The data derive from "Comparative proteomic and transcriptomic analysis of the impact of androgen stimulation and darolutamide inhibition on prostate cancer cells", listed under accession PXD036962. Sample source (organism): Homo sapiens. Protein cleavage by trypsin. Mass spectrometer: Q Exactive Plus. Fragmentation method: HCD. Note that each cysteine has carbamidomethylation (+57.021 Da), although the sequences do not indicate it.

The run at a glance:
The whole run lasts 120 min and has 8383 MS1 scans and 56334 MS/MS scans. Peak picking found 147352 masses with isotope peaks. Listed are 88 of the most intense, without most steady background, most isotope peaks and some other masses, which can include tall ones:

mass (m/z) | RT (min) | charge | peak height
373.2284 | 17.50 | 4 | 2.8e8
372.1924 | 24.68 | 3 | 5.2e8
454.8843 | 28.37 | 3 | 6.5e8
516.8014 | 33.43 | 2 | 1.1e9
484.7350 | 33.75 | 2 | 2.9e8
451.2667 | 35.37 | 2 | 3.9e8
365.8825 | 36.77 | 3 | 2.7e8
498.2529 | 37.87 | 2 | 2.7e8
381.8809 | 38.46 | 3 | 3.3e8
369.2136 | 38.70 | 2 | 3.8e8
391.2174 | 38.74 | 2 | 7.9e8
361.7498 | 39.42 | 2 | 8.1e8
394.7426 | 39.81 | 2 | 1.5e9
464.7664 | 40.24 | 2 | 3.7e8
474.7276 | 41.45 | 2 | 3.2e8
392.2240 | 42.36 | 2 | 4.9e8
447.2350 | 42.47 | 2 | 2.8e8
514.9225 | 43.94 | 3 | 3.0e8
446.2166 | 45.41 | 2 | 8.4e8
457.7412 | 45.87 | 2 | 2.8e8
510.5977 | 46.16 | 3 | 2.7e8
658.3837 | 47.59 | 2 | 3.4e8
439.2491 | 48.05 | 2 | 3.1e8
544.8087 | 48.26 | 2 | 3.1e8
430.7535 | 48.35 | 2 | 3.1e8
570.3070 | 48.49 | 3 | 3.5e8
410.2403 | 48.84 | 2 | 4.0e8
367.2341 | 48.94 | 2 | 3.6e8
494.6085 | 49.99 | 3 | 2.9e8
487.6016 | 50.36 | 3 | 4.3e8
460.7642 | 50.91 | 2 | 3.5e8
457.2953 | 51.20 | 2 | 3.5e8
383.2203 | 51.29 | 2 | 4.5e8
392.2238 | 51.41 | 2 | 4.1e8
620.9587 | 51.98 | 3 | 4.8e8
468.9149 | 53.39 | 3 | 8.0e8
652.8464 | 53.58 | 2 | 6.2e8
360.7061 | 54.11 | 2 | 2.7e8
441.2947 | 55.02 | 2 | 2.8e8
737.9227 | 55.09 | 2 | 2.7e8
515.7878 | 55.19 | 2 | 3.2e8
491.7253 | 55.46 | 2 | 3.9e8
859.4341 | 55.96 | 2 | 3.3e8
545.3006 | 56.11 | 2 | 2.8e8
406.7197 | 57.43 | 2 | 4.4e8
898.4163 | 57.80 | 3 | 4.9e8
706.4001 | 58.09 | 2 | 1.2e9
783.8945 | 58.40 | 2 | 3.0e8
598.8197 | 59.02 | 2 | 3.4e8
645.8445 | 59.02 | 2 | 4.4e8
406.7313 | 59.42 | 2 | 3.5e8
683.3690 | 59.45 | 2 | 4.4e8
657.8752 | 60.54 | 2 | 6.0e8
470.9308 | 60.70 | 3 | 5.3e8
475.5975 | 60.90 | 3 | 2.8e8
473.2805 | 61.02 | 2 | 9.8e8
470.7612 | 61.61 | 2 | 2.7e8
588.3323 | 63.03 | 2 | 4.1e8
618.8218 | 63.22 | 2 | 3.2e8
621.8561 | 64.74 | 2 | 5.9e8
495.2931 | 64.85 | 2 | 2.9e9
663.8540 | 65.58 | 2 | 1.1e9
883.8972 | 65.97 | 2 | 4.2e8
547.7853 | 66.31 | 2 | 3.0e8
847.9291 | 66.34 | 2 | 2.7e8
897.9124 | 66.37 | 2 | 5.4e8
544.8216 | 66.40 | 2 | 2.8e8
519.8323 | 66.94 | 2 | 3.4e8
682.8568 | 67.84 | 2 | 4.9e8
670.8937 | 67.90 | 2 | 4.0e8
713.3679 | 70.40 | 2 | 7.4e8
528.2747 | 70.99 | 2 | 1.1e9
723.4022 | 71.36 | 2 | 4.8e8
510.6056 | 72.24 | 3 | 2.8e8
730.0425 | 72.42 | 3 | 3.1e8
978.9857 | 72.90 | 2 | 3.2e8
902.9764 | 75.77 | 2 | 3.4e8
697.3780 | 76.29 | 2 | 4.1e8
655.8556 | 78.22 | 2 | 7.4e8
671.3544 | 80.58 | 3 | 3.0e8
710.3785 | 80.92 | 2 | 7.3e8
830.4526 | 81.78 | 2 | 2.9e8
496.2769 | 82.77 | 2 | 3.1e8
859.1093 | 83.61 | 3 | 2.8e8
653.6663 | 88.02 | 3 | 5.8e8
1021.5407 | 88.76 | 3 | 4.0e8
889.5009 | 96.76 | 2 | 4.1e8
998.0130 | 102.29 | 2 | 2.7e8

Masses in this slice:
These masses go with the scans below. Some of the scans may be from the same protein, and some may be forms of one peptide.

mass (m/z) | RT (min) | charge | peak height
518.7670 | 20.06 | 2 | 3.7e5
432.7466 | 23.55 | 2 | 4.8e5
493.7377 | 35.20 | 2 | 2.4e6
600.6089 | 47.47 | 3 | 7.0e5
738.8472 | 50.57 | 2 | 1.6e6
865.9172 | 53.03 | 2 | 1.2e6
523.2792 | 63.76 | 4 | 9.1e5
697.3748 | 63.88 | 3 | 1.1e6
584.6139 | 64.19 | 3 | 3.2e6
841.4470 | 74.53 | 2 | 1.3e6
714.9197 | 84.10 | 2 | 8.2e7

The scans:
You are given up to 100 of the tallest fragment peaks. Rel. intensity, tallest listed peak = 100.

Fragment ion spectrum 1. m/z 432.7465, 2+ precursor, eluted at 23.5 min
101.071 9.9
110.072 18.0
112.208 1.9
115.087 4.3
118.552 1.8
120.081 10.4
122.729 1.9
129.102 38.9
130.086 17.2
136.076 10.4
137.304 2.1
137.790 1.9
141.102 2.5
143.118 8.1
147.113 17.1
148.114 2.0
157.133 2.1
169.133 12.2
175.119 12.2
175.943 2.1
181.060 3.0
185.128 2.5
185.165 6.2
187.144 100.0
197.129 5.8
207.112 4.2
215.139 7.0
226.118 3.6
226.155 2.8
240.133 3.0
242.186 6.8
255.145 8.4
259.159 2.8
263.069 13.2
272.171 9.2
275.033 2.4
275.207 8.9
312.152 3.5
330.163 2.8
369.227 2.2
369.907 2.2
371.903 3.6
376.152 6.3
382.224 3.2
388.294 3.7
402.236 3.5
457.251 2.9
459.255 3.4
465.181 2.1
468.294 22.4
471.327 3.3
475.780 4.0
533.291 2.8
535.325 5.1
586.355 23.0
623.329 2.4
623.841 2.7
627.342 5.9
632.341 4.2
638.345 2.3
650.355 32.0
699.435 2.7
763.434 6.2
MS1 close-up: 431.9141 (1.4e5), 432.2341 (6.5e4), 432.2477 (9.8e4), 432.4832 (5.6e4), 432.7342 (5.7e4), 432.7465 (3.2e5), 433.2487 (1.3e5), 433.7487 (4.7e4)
Rank 1: TLDM(ox)IKK
Confidence: 99%
From: Endoplasmin (HSP90B1, P14625) (or a close relative)
Peak annotations: y1 (147.11), y2 (275.21), y3 (388.29), y4 (535.33), y5 (650.36), y6 (763.43), y6^2 (382.22), b2 (215.14), b3 (330.16), y1-18 (129.10), y1-17 (130.09), y4-64 (471.33), y5-64 (586.36), y5-18 (632.34), y6-64 (699.44), b2-18 (197.13), b3-18 (312.15), a2 (187.14), int(IK) (242.19), int(DM(ox)) (263.07), int(LDM(ox)) (376.15)

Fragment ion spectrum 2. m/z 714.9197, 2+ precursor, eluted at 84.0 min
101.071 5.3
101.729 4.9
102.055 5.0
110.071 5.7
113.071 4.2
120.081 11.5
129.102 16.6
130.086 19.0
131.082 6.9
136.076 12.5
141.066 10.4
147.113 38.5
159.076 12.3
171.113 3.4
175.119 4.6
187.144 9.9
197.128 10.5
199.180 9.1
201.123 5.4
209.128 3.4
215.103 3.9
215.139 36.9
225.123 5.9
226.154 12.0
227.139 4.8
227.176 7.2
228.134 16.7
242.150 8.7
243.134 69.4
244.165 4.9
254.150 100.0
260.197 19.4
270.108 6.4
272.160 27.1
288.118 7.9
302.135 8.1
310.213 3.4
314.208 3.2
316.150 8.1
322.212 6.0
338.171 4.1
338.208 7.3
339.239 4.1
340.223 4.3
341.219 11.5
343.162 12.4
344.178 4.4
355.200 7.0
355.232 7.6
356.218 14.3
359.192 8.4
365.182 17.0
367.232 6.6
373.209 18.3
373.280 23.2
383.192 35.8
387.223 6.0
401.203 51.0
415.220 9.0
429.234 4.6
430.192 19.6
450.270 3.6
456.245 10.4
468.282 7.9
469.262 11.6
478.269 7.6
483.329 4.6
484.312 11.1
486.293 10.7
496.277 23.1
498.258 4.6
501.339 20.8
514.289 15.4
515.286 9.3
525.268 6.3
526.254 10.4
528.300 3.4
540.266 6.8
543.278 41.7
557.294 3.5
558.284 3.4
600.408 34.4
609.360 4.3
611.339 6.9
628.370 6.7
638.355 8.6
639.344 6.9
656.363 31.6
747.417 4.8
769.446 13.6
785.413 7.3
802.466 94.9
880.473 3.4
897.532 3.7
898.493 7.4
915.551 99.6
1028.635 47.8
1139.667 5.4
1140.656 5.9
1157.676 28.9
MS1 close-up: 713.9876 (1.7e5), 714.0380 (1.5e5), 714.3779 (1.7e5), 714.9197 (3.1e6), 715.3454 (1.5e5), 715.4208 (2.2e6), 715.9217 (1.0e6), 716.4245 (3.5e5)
Rank 1: GTIEILSDVQLIK
Confidence: 99%
From: Large ribosomal subunit protein uL10 (RPLP0, P05388) (or a close relative)
Peak annotations: y1 (147.11), y2 (260.20), y3 (373.28), y4 (501.34), y5 (600.41), y7 (802.47), y8 (915.55), y9 (1028.64), y10 (1157.68), b2 (159.08), b3 (272.16), b4 (401.20), b5 (514.29), y1-18 (129.10), y1-17 (130.09), y4-18 (483.33), y4-17 (484.31), y8-18 (897.53), y10-18 (1139.67), y10-17 (1140.66), b2-18 (141.07), b3-18 (254.15), b4-18 (383.19), b5-18 (496.28), b6-18 (609.36), a2 (131.08), a3 (244.17), a4 (373.21), a5 (486.29), int(TI-28) (187.14), int(TI-18) (197.13), int(IL-28) (199.18), int(LS) (201.12), int(DV) (215.10), int(TI) (215.14), int(IE-18) (225.12), int(IL) (227.18), int(VQ) (228.13), int(QL) (242.15), int(IE) (243.13), int(SDV) (302.14), int(ILS) (314.21), int(LSD) (316.15), int(IEI-18) (338.21), int(VQL) (341.22), int(DVQ) (343.16), int(QLI) (355.23), int(IEI) (356.22), int(LSDV) (415.22), int(ILSD) (429.23), int(SDVQ) (430.19), int(DVQL) (456.25), Imm-Q (101.07), Imm-E (102.06)

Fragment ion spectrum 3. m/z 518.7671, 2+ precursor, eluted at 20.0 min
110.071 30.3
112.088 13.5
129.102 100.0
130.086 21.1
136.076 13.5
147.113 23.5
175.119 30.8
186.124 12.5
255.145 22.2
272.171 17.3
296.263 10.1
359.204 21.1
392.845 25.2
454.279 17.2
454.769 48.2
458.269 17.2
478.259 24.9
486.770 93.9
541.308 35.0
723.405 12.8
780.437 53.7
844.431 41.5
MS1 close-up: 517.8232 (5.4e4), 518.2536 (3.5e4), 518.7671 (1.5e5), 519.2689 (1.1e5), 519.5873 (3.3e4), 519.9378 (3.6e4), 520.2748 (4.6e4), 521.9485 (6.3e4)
Rank 1: KGM(ox)VM(ox)VSPR
Confidence: 99%
From: GTP-binding protein 1 (GTPBP1, O00178)
Peak annotations: y1 (175.12), y2 (272.17), y3 (359.20), y4 (458.27), b2 (186.12), y2-17 (255.15), y5-64 (541.31), y8-64 (844.43), p-64^2 (486.77), Imm-R-17 (112.09)

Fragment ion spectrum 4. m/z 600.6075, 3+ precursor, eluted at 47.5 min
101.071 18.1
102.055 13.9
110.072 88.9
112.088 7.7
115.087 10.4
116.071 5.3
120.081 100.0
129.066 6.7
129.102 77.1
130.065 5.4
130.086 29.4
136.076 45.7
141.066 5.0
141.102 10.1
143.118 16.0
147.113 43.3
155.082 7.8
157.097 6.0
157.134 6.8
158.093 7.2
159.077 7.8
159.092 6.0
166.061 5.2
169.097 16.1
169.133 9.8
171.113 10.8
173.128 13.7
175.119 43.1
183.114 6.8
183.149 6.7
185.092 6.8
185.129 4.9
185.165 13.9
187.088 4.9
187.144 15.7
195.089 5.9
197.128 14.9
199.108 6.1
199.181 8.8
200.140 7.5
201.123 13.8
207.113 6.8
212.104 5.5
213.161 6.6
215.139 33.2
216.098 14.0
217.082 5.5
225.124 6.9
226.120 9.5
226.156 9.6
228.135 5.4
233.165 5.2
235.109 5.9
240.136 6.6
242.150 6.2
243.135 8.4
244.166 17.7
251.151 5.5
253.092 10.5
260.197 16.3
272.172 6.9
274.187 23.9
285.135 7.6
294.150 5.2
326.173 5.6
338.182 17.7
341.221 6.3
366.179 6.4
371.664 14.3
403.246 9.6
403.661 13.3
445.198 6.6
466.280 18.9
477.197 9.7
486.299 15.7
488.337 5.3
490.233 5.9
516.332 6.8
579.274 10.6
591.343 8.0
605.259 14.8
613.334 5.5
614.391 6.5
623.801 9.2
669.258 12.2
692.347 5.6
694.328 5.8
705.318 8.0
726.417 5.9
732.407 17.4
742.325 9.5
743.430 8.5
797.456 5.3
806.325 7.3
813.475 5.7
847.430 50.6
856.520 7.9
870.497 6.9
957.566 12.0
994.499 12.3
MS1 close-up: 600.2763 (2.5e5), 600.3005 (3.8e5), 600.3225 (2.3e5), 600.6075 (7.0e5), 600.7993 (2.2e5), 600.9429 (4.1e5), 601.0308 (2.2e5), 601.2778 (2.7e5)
Rank 1: RVFITDDFHDM(diox)M(ox)PK
Confidence: 90%
From: Endoplasmin (HSP90B1, P14625)
Peak annotations: y1 (147.11), y2 (244.17), y5 (669.26), y6 (806.33), y6^2 (403.66), y7^2 (477.20), b3 (403.25), b4 (516.33), b6 (732.41), b7 (847.43), b8 (994.50), b10^2 (623.80), b11^2 (705.32), y1-18 (129.10), y1-17 (130.09), y2-18 (226.16), y4-64 (490.23), y5-64 (605.26), y6-64 (742.33), y6-64^2 (371.66), y7-64^2 (445.20), b2-17^2 (120.08), a4 (488.34), p-64^3 (579.27), Imm-H (110.07), Imm-R-17 (112.09)

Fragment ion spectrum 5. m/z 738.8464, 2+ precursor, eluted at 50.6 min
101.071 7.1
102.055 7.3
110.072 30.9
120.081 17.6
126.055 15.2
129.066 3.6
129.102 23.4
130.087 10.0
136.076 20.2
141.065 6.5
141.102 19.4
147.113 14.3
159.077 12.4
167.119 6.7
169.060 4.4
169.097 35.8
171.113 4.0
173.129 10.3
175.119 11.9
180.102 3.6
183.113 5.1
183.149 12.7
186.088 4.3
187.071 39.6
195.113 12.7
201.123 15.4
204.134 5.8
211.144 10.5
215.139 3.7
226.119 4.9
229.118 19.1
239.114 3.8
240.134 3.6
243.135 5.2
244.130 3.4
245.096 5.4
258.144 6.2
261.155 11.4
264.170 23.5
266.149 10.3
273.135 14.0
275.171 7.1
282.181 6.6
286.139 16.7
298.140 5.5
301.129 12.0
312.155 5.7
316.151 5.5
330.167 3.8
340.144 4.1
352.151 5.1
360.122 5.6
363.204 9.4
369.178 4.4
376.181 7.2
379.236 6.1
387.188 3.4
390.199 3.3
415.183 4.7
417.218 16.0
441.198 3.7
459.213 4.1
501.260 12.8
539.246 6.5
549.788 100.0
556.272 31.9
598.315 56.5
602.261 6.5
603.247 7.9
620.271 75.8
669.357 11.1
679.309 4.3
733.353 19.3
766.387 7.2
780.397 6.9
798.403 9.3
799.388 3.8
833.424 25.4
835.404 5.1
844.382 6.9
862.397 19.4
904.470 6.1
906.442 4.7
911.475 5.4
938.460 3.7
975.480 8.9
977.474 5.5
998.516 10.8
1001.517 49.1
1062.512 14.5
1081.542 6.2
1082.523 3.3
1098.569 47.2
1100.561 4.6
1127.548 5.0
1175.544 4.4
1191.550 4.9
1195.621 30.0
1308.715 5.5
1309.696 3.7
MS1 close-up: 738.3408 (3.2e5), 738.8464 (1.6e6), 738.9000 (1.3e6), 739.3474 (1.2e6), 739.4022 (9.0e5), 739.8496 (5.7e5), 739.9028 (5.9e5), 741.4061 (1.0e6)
Rank 1: GEVESIELPM(ox)DNK
Confidence: 99%
From: Heterogeneous nuclear ribonucleoprotein D0 (HNRNPD, Q14103)
Peak annotations: y1 (147.11), y2 (261.16), y3 (376.18), y5 (620.27), y6 (733.35), y7 (862.40), y8 (975.48), y9 (1062.51), y10 (1191.55), b2 (187.07), b3 (286.14), b4 (415.18), y1-18 (129.10), y1-17 (130.09), y2-17 (244.13), y5-64 (556.27), y5-18 (602.26), y5-17 (603.25), y6-64 (669.36), y7-64 (798.40), y7-18 (844.38), y9-64 (998.52), b2-18 (169.06), a2 (159.08), a3 (258.14), a4 (387.19), int(VES-18) (298.14), int(ESI-18) (312.16), int(VES) (316.15), int(ESI) (330.17), int(PM(ox)D) (360.12), Imm-E (102.06)

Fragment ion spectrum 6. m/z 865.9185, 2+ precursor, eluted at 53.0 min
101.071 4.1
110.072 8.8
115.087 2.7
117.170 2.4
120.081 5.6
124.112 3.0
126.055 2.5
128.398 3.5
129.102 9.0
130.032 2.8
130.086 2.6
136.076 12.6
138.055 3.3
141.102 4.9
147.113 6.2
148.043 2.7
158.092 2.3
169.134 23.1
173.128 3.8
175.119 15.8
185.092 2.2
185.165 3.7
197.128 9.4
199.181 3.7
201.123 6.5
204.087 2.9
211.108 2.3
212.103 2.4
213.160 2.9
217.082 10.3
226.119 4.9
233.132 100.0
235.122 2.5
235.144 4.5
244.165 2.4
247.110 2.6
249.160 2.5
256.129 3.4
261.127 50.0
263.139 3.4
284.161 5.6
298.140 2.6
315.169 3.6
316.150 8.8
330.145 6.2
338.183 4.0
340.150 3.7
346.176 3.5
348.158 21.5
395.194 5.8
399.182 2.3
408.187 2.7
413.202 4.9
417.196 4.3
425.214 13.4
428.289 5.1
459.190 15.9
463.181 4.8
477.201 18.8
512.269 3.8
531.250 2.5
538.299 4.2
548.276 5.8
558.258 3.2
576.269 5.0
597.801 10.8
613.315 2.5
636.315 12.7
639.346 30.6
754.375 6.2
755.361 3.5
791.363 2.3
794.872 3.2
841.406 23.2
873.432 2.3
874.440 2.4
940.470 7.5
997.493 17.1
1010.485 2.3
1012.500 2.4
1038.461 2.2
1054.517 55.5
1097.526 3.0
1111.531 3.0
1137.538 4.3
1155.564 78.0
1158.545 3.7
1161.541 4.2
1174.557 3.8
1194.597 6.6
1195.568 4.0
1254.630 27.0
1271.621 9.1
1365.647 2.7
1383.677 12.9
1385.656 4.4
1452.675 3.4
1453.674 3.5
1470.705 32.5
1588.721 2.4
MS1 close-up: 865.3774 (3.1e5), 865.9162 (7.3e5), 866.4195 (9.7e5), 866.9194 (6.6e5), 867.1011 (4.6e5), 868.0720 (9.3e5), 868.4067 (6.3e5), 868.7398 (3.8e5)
Rank 1: M(ox)ISEVTGGVSDTISYR
Confidence: 99%
From: Allograft inflammatory factor 1-like (AIF1L, Q9BQI0)
Peak annotations: y1 (175.12), y2 (338.18), y3 (425.21), y4 (538.30), y5 (639.35), y6 (754.38), y7 (841.41), y8 (940.47), y9 (997.49), y10 (1054.52), y11 (1155.56), y12 (1254.63), y13 (1383.68), y14 (1470.71), b2 (261.13), b3 (348.16), b4 (477.20), b5 (576.27), b8 (791.36), y1-17 (158.09), y3-17 (408.19), y14-17 (1453.67), b2-64 (197.13), b3-64 (284.16), b3-18 (330.15), b4-64 (413.20), b4-18 (459.19), b5-64 (512.27), b5-18 (558.26), b6-64 (613.32), a2 (233.13), a5 (548.28), int(IS-28) (173.13), int(IS) (201.12), int(SE) (217.08), int(SEV-18) (298.14), int(SEV) (316.15), int(SEVT) (417.20), Imm-Y (136.08)

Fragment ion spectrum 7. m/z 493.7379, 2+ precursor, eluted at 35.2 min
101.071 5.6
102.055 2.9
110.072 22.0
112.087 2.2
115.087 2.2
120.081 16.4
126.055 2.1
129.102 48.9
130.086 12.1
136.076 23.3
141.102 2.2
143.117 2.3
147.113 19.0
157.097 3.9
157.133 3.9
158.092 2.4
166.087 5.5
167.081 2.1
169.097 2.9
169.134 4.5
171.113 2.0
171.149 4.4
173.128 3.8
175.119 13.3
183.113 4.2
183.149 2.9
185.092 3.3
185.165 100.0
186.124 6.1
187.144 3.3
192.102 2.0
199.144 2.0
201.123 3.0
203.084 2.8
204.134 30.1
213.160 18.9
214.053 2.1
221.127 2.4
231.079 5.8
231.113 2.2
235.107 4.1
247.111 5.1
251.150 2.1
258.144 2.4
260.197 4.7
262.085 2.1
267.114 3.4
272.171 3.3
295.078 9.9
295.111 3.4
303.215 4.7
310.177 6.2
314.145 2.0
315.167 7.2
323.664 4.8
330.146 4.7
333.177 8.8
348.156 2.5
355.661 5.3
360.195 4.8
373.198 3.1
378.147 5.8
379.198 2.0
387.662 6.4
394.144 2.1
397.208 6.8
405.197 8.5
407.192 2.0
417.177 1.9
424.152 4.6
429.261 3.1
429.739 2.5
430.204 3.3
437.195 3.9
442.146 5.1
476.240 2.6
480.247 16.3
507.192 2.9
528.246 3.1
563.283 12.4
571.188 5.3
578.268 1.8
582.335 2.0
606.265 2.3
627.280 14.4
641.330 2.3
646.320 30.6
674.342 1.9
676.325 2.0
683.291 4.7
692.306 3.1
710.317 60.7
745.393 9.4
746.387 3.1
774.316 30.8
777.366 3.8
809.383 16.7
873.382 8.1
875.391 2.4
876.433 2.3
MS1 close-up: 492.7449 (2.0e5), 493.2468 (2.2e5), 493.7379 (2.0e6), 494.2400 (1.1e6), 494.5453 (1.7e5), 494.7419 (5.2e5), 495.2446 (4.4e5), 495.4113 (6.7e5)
Rank 1: LVM(ox)M(ox)FEGK
Confidence: 99%
From: Allograft inflammatory factor 1-like (AIF1L, Q9BQI0)
Peak annotations: y1 (147.11), y2 (204.13), y3 (333.18), y4 (480.25), y5 (627.28), y5^2 (314.15), y6 (774.32), y6^2 (387.66), y7 (873.38), y7^2 (437.20), b2 (213.16), b3 (360.20), y1-18 (129.10), y1-17 (130.09), y2-18 (186.12), y3-18 (315.17), y5-64 (563.28), y6-64 (710.32), y6-64^2 (355.66), y7-64 (809.38), y7-64^2 (405.20), a2 (185.17), int(VM(ox)M(ox)) (394.14), int(M(ox)FE) (424.15), int(M(ox)M(ox)F) (442.15), int(M(ox)M(ox)FE) (571.19), Imm-E (102.06), Imm-F (120.08)

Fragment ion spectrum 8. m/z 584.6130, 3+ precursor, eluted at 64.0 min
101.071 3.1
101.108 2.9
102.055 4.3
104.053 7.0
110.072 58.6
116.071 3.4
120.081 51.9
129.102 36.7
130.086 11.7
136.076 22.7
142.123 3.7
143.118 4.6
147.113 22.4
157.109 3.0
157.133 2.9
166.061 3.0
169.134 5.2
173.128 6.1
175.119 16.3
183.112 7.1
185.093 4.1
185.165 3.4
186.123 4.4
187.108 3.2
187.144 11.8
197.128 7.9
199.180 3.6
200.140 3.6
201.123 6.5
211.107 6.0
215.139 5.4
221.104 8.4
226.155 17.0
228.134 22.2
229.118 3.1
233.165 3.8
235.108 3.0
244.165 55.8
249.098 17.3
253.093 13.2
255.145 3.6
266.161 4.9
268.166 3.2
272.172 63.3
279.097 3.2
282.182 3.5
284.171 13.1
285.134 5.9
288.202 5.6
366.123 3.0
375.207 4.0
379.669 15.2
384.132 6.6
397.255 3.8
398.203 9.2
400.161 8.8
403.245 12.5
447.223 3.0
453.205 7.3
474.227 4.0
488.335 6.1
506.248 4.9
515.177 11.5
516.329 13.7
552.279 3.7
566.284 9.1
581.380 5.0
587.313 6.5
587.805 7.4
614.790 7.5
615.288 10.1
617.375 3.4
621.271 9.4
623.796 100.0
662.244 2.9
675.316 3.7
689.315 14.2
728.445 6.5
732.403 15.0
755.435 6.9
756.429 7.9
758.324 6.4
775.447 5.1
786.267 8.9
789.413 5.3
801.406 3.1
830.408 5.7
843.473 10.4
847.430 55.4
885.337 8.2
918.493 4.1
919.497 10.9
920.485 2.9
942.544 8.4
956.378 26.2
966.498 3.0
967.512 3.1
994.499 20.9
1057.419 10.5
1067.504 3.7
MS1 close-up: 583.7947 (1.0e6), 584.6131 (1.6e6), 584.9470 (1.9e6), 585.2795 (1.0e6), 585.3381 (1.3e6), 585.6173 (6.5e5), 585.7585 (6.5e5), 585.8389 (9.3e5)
Relative to scan 4, this peptide measures about 47.98 Da lighter. Recurring here: scan 4's b3, b4, b6, b7, b8, b10^2, y1 and y2. Shifted by that mass, divided by the ion's charge: that scan's y5 to 621.27, y6^2 to 379.67, y7^2 to 453.21.
Rank 1: RVFITDDFHDMMPK
Confidence: 99%
From: Endoplasmin (HSP90B1, P14625)
Peak annotations: y1 (147.11), y2 (244.17), y3 (375.21), y4 (506.25), y5 (621.27), y6^2 (379.67), y7^2 (453.21), b3 (403.25), b4 (516.33), b5 (617.38), b6 (732.40), b7 (847.43), b8 (994.50), b9^2 (566.28), b10^2 (623.80), b11^2 (689.32), y1-18 (129.10), y1-17 (130.09), y2-18 (226.16), b2-17^2 (120.08), b7-17 (830.41), b10-18^2 (614.79), b10-17^2 (615.29), a4 (488.34), a8 (966.50), int(IT-28) (187.14), int(IT-18) (197.13), int(IT) (215.14), int(HD) (253.09), int(FH) (285.13), int(HDM) (384.13), int(DFH) (400.16), int(HDMM) (515.18), Imm-K (101.11), Imm-M (104.05), Imm-H (110.07)
Further peaks fit a co-eluting peptide: FKEIAEAYDVLSDPR (3+, m/z 584.97): y1 (175.12), y2 (272.17), y4 (474.23), y5 (587.31), b7 (789.41), y7 (801.41), b9 (1067.50)

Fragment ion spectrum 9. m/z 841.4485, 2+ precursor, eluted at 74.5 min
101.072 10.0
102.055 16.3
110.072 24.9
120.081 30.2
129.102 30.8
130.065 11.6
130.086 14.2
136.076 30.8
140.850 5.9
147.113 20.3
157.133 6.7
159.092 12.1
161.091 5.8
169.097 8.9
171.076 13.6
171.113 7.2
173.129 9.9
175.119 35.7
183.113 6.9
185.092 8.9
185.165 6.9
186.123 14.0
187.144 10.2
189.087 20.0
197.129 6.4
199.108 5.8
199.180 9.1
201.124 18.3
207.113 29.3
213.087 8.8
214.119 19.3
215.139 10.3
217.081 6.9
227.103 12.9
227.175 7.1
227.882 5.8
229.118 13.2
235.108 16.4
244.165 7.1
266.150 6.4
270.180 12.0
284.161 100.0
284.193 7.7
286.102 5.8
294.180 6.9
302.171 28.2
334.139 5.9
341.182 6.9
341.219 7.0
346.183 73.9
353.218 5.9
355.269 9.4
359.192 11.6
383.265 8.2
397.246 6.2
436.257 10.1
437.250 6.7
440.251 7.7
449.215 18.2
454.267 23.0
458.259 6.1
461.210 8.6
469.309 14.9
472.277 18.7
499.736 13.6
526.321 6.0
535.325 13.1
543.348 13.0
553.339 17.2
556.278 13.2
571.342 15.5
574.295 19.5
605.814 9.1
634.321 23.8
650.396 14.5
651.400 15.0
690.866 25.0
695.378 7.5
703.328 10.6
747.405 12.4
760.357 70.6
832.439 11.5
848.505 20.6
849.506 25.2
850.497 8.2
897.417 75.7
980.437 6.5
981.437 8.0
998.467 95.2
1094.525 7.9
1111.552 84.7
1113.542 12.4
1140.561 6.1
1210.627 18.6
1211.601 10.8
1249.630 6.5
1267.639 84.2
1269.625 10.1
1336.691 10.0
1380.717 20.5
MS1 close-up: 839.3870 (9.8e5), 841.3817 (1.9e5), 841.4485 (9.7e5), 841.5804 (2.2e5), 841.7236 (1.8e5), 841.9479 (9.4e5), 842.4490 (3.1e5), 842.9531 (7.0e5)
Rank 1: STLLGVLTHGELDNGR
Confidence: 99%
From: GTP-binding protein 1 (GTPBP1, O00178)
Peak annotations: y1 (175.12), y3 (346.18), y4 (461.21), y5 (574.30), y6 (703.33), y7 (760.36), y8 (897.42), y8^2 (449.22), y9 (998.47), y9^2 (499.74), y10 (1111.55), y10^2 (556.28), y11 (1210.63), y11^2 (605.81), y12 (1267.64), y12^2 (634.32), y13 (1380.72), y13^2 (690.87), y14^2 (747.41), b2 (189.09), b3 (302.17), b5 (472.28), b6 (571.34), y9-17 (981.44), y10-17 (1094.53), y12-18 (1249.63), b2-18 (171.08), b3-18 (284.16), b4-18 (397.25), b5-18 (454.27), b6-18 (553.34), a2 (161.09), a6 (543.35), p-18^2 (832.44), int(LG) (171.11), int(TL-28) (187.14), int(TL-18) (197.13), int(LL-28) (199.18), int(LD-28) (201.12), int(TL) (215.14), int(LL) (227.18), int(LD) (229.12), int(LGV) (270.18), int(LLGV) (383.27), Imm-E (102.06), Imm-H (110.07)

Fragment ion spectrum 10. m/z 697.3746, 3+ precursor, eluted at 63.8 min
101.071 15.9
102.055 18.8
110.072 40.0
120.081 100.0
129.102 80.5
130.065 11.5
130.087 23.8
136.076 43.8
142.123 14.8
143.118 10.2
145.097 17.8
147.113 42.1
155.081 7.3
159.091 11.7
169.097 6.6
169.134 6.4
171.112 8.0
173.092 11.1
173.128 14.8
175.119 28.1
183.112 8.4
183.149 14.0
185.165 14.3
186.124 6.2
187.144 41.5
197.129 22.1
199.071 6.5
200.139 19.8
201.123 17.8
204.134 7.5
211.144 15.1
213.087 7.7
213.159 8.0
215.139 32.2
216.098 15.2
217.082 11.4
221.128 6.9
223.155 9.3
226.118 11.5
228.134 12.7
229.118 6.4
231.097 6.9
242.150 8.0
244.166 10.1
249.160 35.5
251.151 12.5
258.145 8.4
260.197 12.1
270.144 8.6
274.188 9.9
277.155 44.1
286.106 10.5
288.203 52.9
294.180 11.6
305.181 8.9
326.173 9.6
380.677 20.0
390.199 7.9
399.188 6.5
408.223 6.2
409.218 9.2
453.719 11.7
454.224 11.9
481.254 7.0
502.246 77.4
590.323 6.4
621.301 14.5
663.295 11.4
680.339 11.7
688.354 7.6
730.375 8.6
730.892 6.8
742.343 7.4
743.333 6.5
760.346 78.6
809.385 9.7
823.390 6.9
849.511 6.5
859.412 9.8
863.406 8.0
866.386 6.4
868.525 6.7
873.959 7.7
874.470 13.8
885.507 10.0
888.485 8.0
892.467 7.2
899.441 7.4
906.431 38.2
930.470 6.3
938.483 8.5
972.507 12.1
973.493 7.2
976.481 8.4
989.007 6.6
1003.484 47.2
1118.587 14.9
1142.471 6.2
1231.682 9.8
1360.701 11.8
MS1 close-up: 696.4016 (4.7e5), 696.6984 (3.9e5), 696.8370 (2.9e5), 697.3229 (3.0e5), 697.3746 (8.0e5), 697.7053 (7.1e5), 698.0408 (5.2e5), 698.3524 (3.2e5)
Rank 1: ITESSLVEITEHKDFTLK
Confidence: 99%
From: Protein SCAF11 (SCAF11, Q99590)
Peak annotations: y1 (147.11), y2 (260.20), y7 (888.49), y9 (1118.59), y10 (1231.68), y11 (1360.70), y12^2 (730.38), y15^2 (873.96), y16^2 (938.48), y17^2 (989.01), b2 (215.14), b9 (972.51), y1-18 (129.10), y1-17 (130.09), b2-18 (197.13), b3-18 (326.17), a2 (187.14), Imm-E (102.06), Imm-H (110.07), Imm-F (120.08)

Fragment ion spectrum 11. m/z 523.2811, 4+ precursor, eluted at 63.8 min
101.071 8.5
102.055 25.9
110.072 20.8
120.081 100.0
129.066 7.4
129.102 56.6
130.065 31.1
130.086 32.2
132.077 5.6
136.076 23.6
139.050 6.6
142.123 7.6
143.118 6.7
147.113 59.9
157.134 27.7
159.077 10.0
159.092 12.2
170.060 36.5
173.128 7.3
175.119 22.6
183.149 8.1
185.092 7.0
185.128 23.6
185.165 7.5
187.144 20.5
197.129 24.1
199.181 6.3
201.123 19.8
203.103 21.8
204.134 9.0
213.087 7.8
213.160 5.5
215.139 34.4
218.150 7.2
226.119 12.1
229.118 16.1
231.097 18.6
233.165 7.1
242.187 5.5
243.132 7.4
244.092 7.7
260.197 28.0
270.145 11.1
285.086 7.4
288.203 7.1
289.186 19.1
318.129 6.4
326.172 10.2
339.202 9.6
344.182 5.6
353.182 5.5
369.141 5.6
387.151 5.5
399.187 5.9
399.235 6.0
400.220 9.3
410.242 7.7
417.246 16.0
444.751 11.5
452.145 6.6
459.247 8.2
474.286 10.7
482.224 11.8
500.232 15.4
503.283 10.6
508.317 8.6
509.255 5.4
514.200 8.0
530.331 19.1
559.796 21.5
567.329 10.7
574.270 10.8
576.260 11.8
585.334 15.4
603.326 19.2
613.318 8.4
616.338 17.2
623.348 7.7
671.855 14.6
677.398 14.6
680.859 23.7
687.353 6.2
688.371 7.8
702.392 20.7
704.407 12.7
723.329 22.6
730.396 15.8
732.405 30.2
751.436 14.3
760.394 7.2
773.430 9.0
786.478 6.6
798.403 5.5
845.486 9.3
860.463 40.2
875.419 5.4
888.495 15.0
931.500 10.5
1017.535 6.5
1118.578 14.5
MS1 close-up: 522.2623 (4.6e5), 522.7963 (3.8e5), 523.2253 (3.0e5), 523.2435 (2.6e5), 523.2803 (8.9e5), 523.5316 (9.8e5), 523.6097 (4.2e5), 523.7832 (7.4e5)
The same neutral mass as scan 10, at another charge and at about the same time. The peaks in common include scan 10's b2, y1, y2, y7 and y9.
Rank 1: ITESSLVEITEHKDFTLK
Confidence: 99%
From: Protein SCAF11 (SCAF11, Q99590)
Peak annotations: y1 (147.11), y2 (260.20), y4 (508.32), y6 (751.44), y7 (888.50), y7^2 (444.75), y8 (1017.54), y9 (1118.58), y9^2 (559.80), y10^2 (616.34), y11^2 (680.86), b2 (215.14), b3 (344.18), b7 (730.40), y1-18 (129.10), y1-17 (130.09), y2-18 (242.19), y11-18^2 (671.86), b2-18 (197.13), b3-18 (326.17), b5-18 (500.23), b6-18 (613.32), a2 (187.14), int(TES) (318.13), Imm-E (102.06), Imm-H (110.07), Imm-F (120.08)

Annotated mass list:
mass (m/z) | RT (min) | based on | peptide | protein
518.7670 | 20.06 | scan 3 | KGM(ox)VM(ox)VSPR | GTPBP1
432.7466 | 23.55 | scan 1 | TLDM(ox)IKK | HSP90B1 (or a close relative)
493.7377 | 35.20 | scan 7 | LVM(ox)M(ox)FEGK | AIF1L
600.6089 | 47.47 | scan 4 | RVFITDDFHDM(diox)M(ox)PK | HSP90B1
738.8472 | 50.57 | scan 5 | GEVESIELPM(ox)DNK | HNRNPD
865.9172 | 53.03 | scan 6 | M(ox)ISEVTGGVSDTISYR | AIF1L
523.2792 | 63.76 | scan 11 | ITESSLVEITEHKDFTLK | SCAF11
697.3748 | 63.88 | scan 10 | ITESSLVEITEHKDFTLK | SCAF11
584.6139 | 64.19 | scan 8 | RVFITDDFHDMMPK | HSP90B1
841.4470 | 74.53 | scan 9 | STLLGVLTHGELDNGR | GTPBP1
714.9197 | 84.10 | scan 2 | GTIEILSDVQLIK | RPLP0 (or a close relative)

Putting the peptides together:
- Scans 1, 4 and 8: 2 peptides of Endoplasmin (HSP90B1, P14625). These scans cover residues 415-428 and 468-474 of its 803 residues. 1 of the peptides could also come from a close relative.
- Scans 3 and 9: 2 peptides of GTP-binding protein 1 (GTPBP1, O00178). These scans cover residues 174-189 and 475-483 of its 669 residues.
- Scans 6 and 7: 2 peptides of Allograft inflammatory factor 1-like (AIF1L, Q9BQI0). These scans cover residues 91-106 and 122-129 of its 150 residues.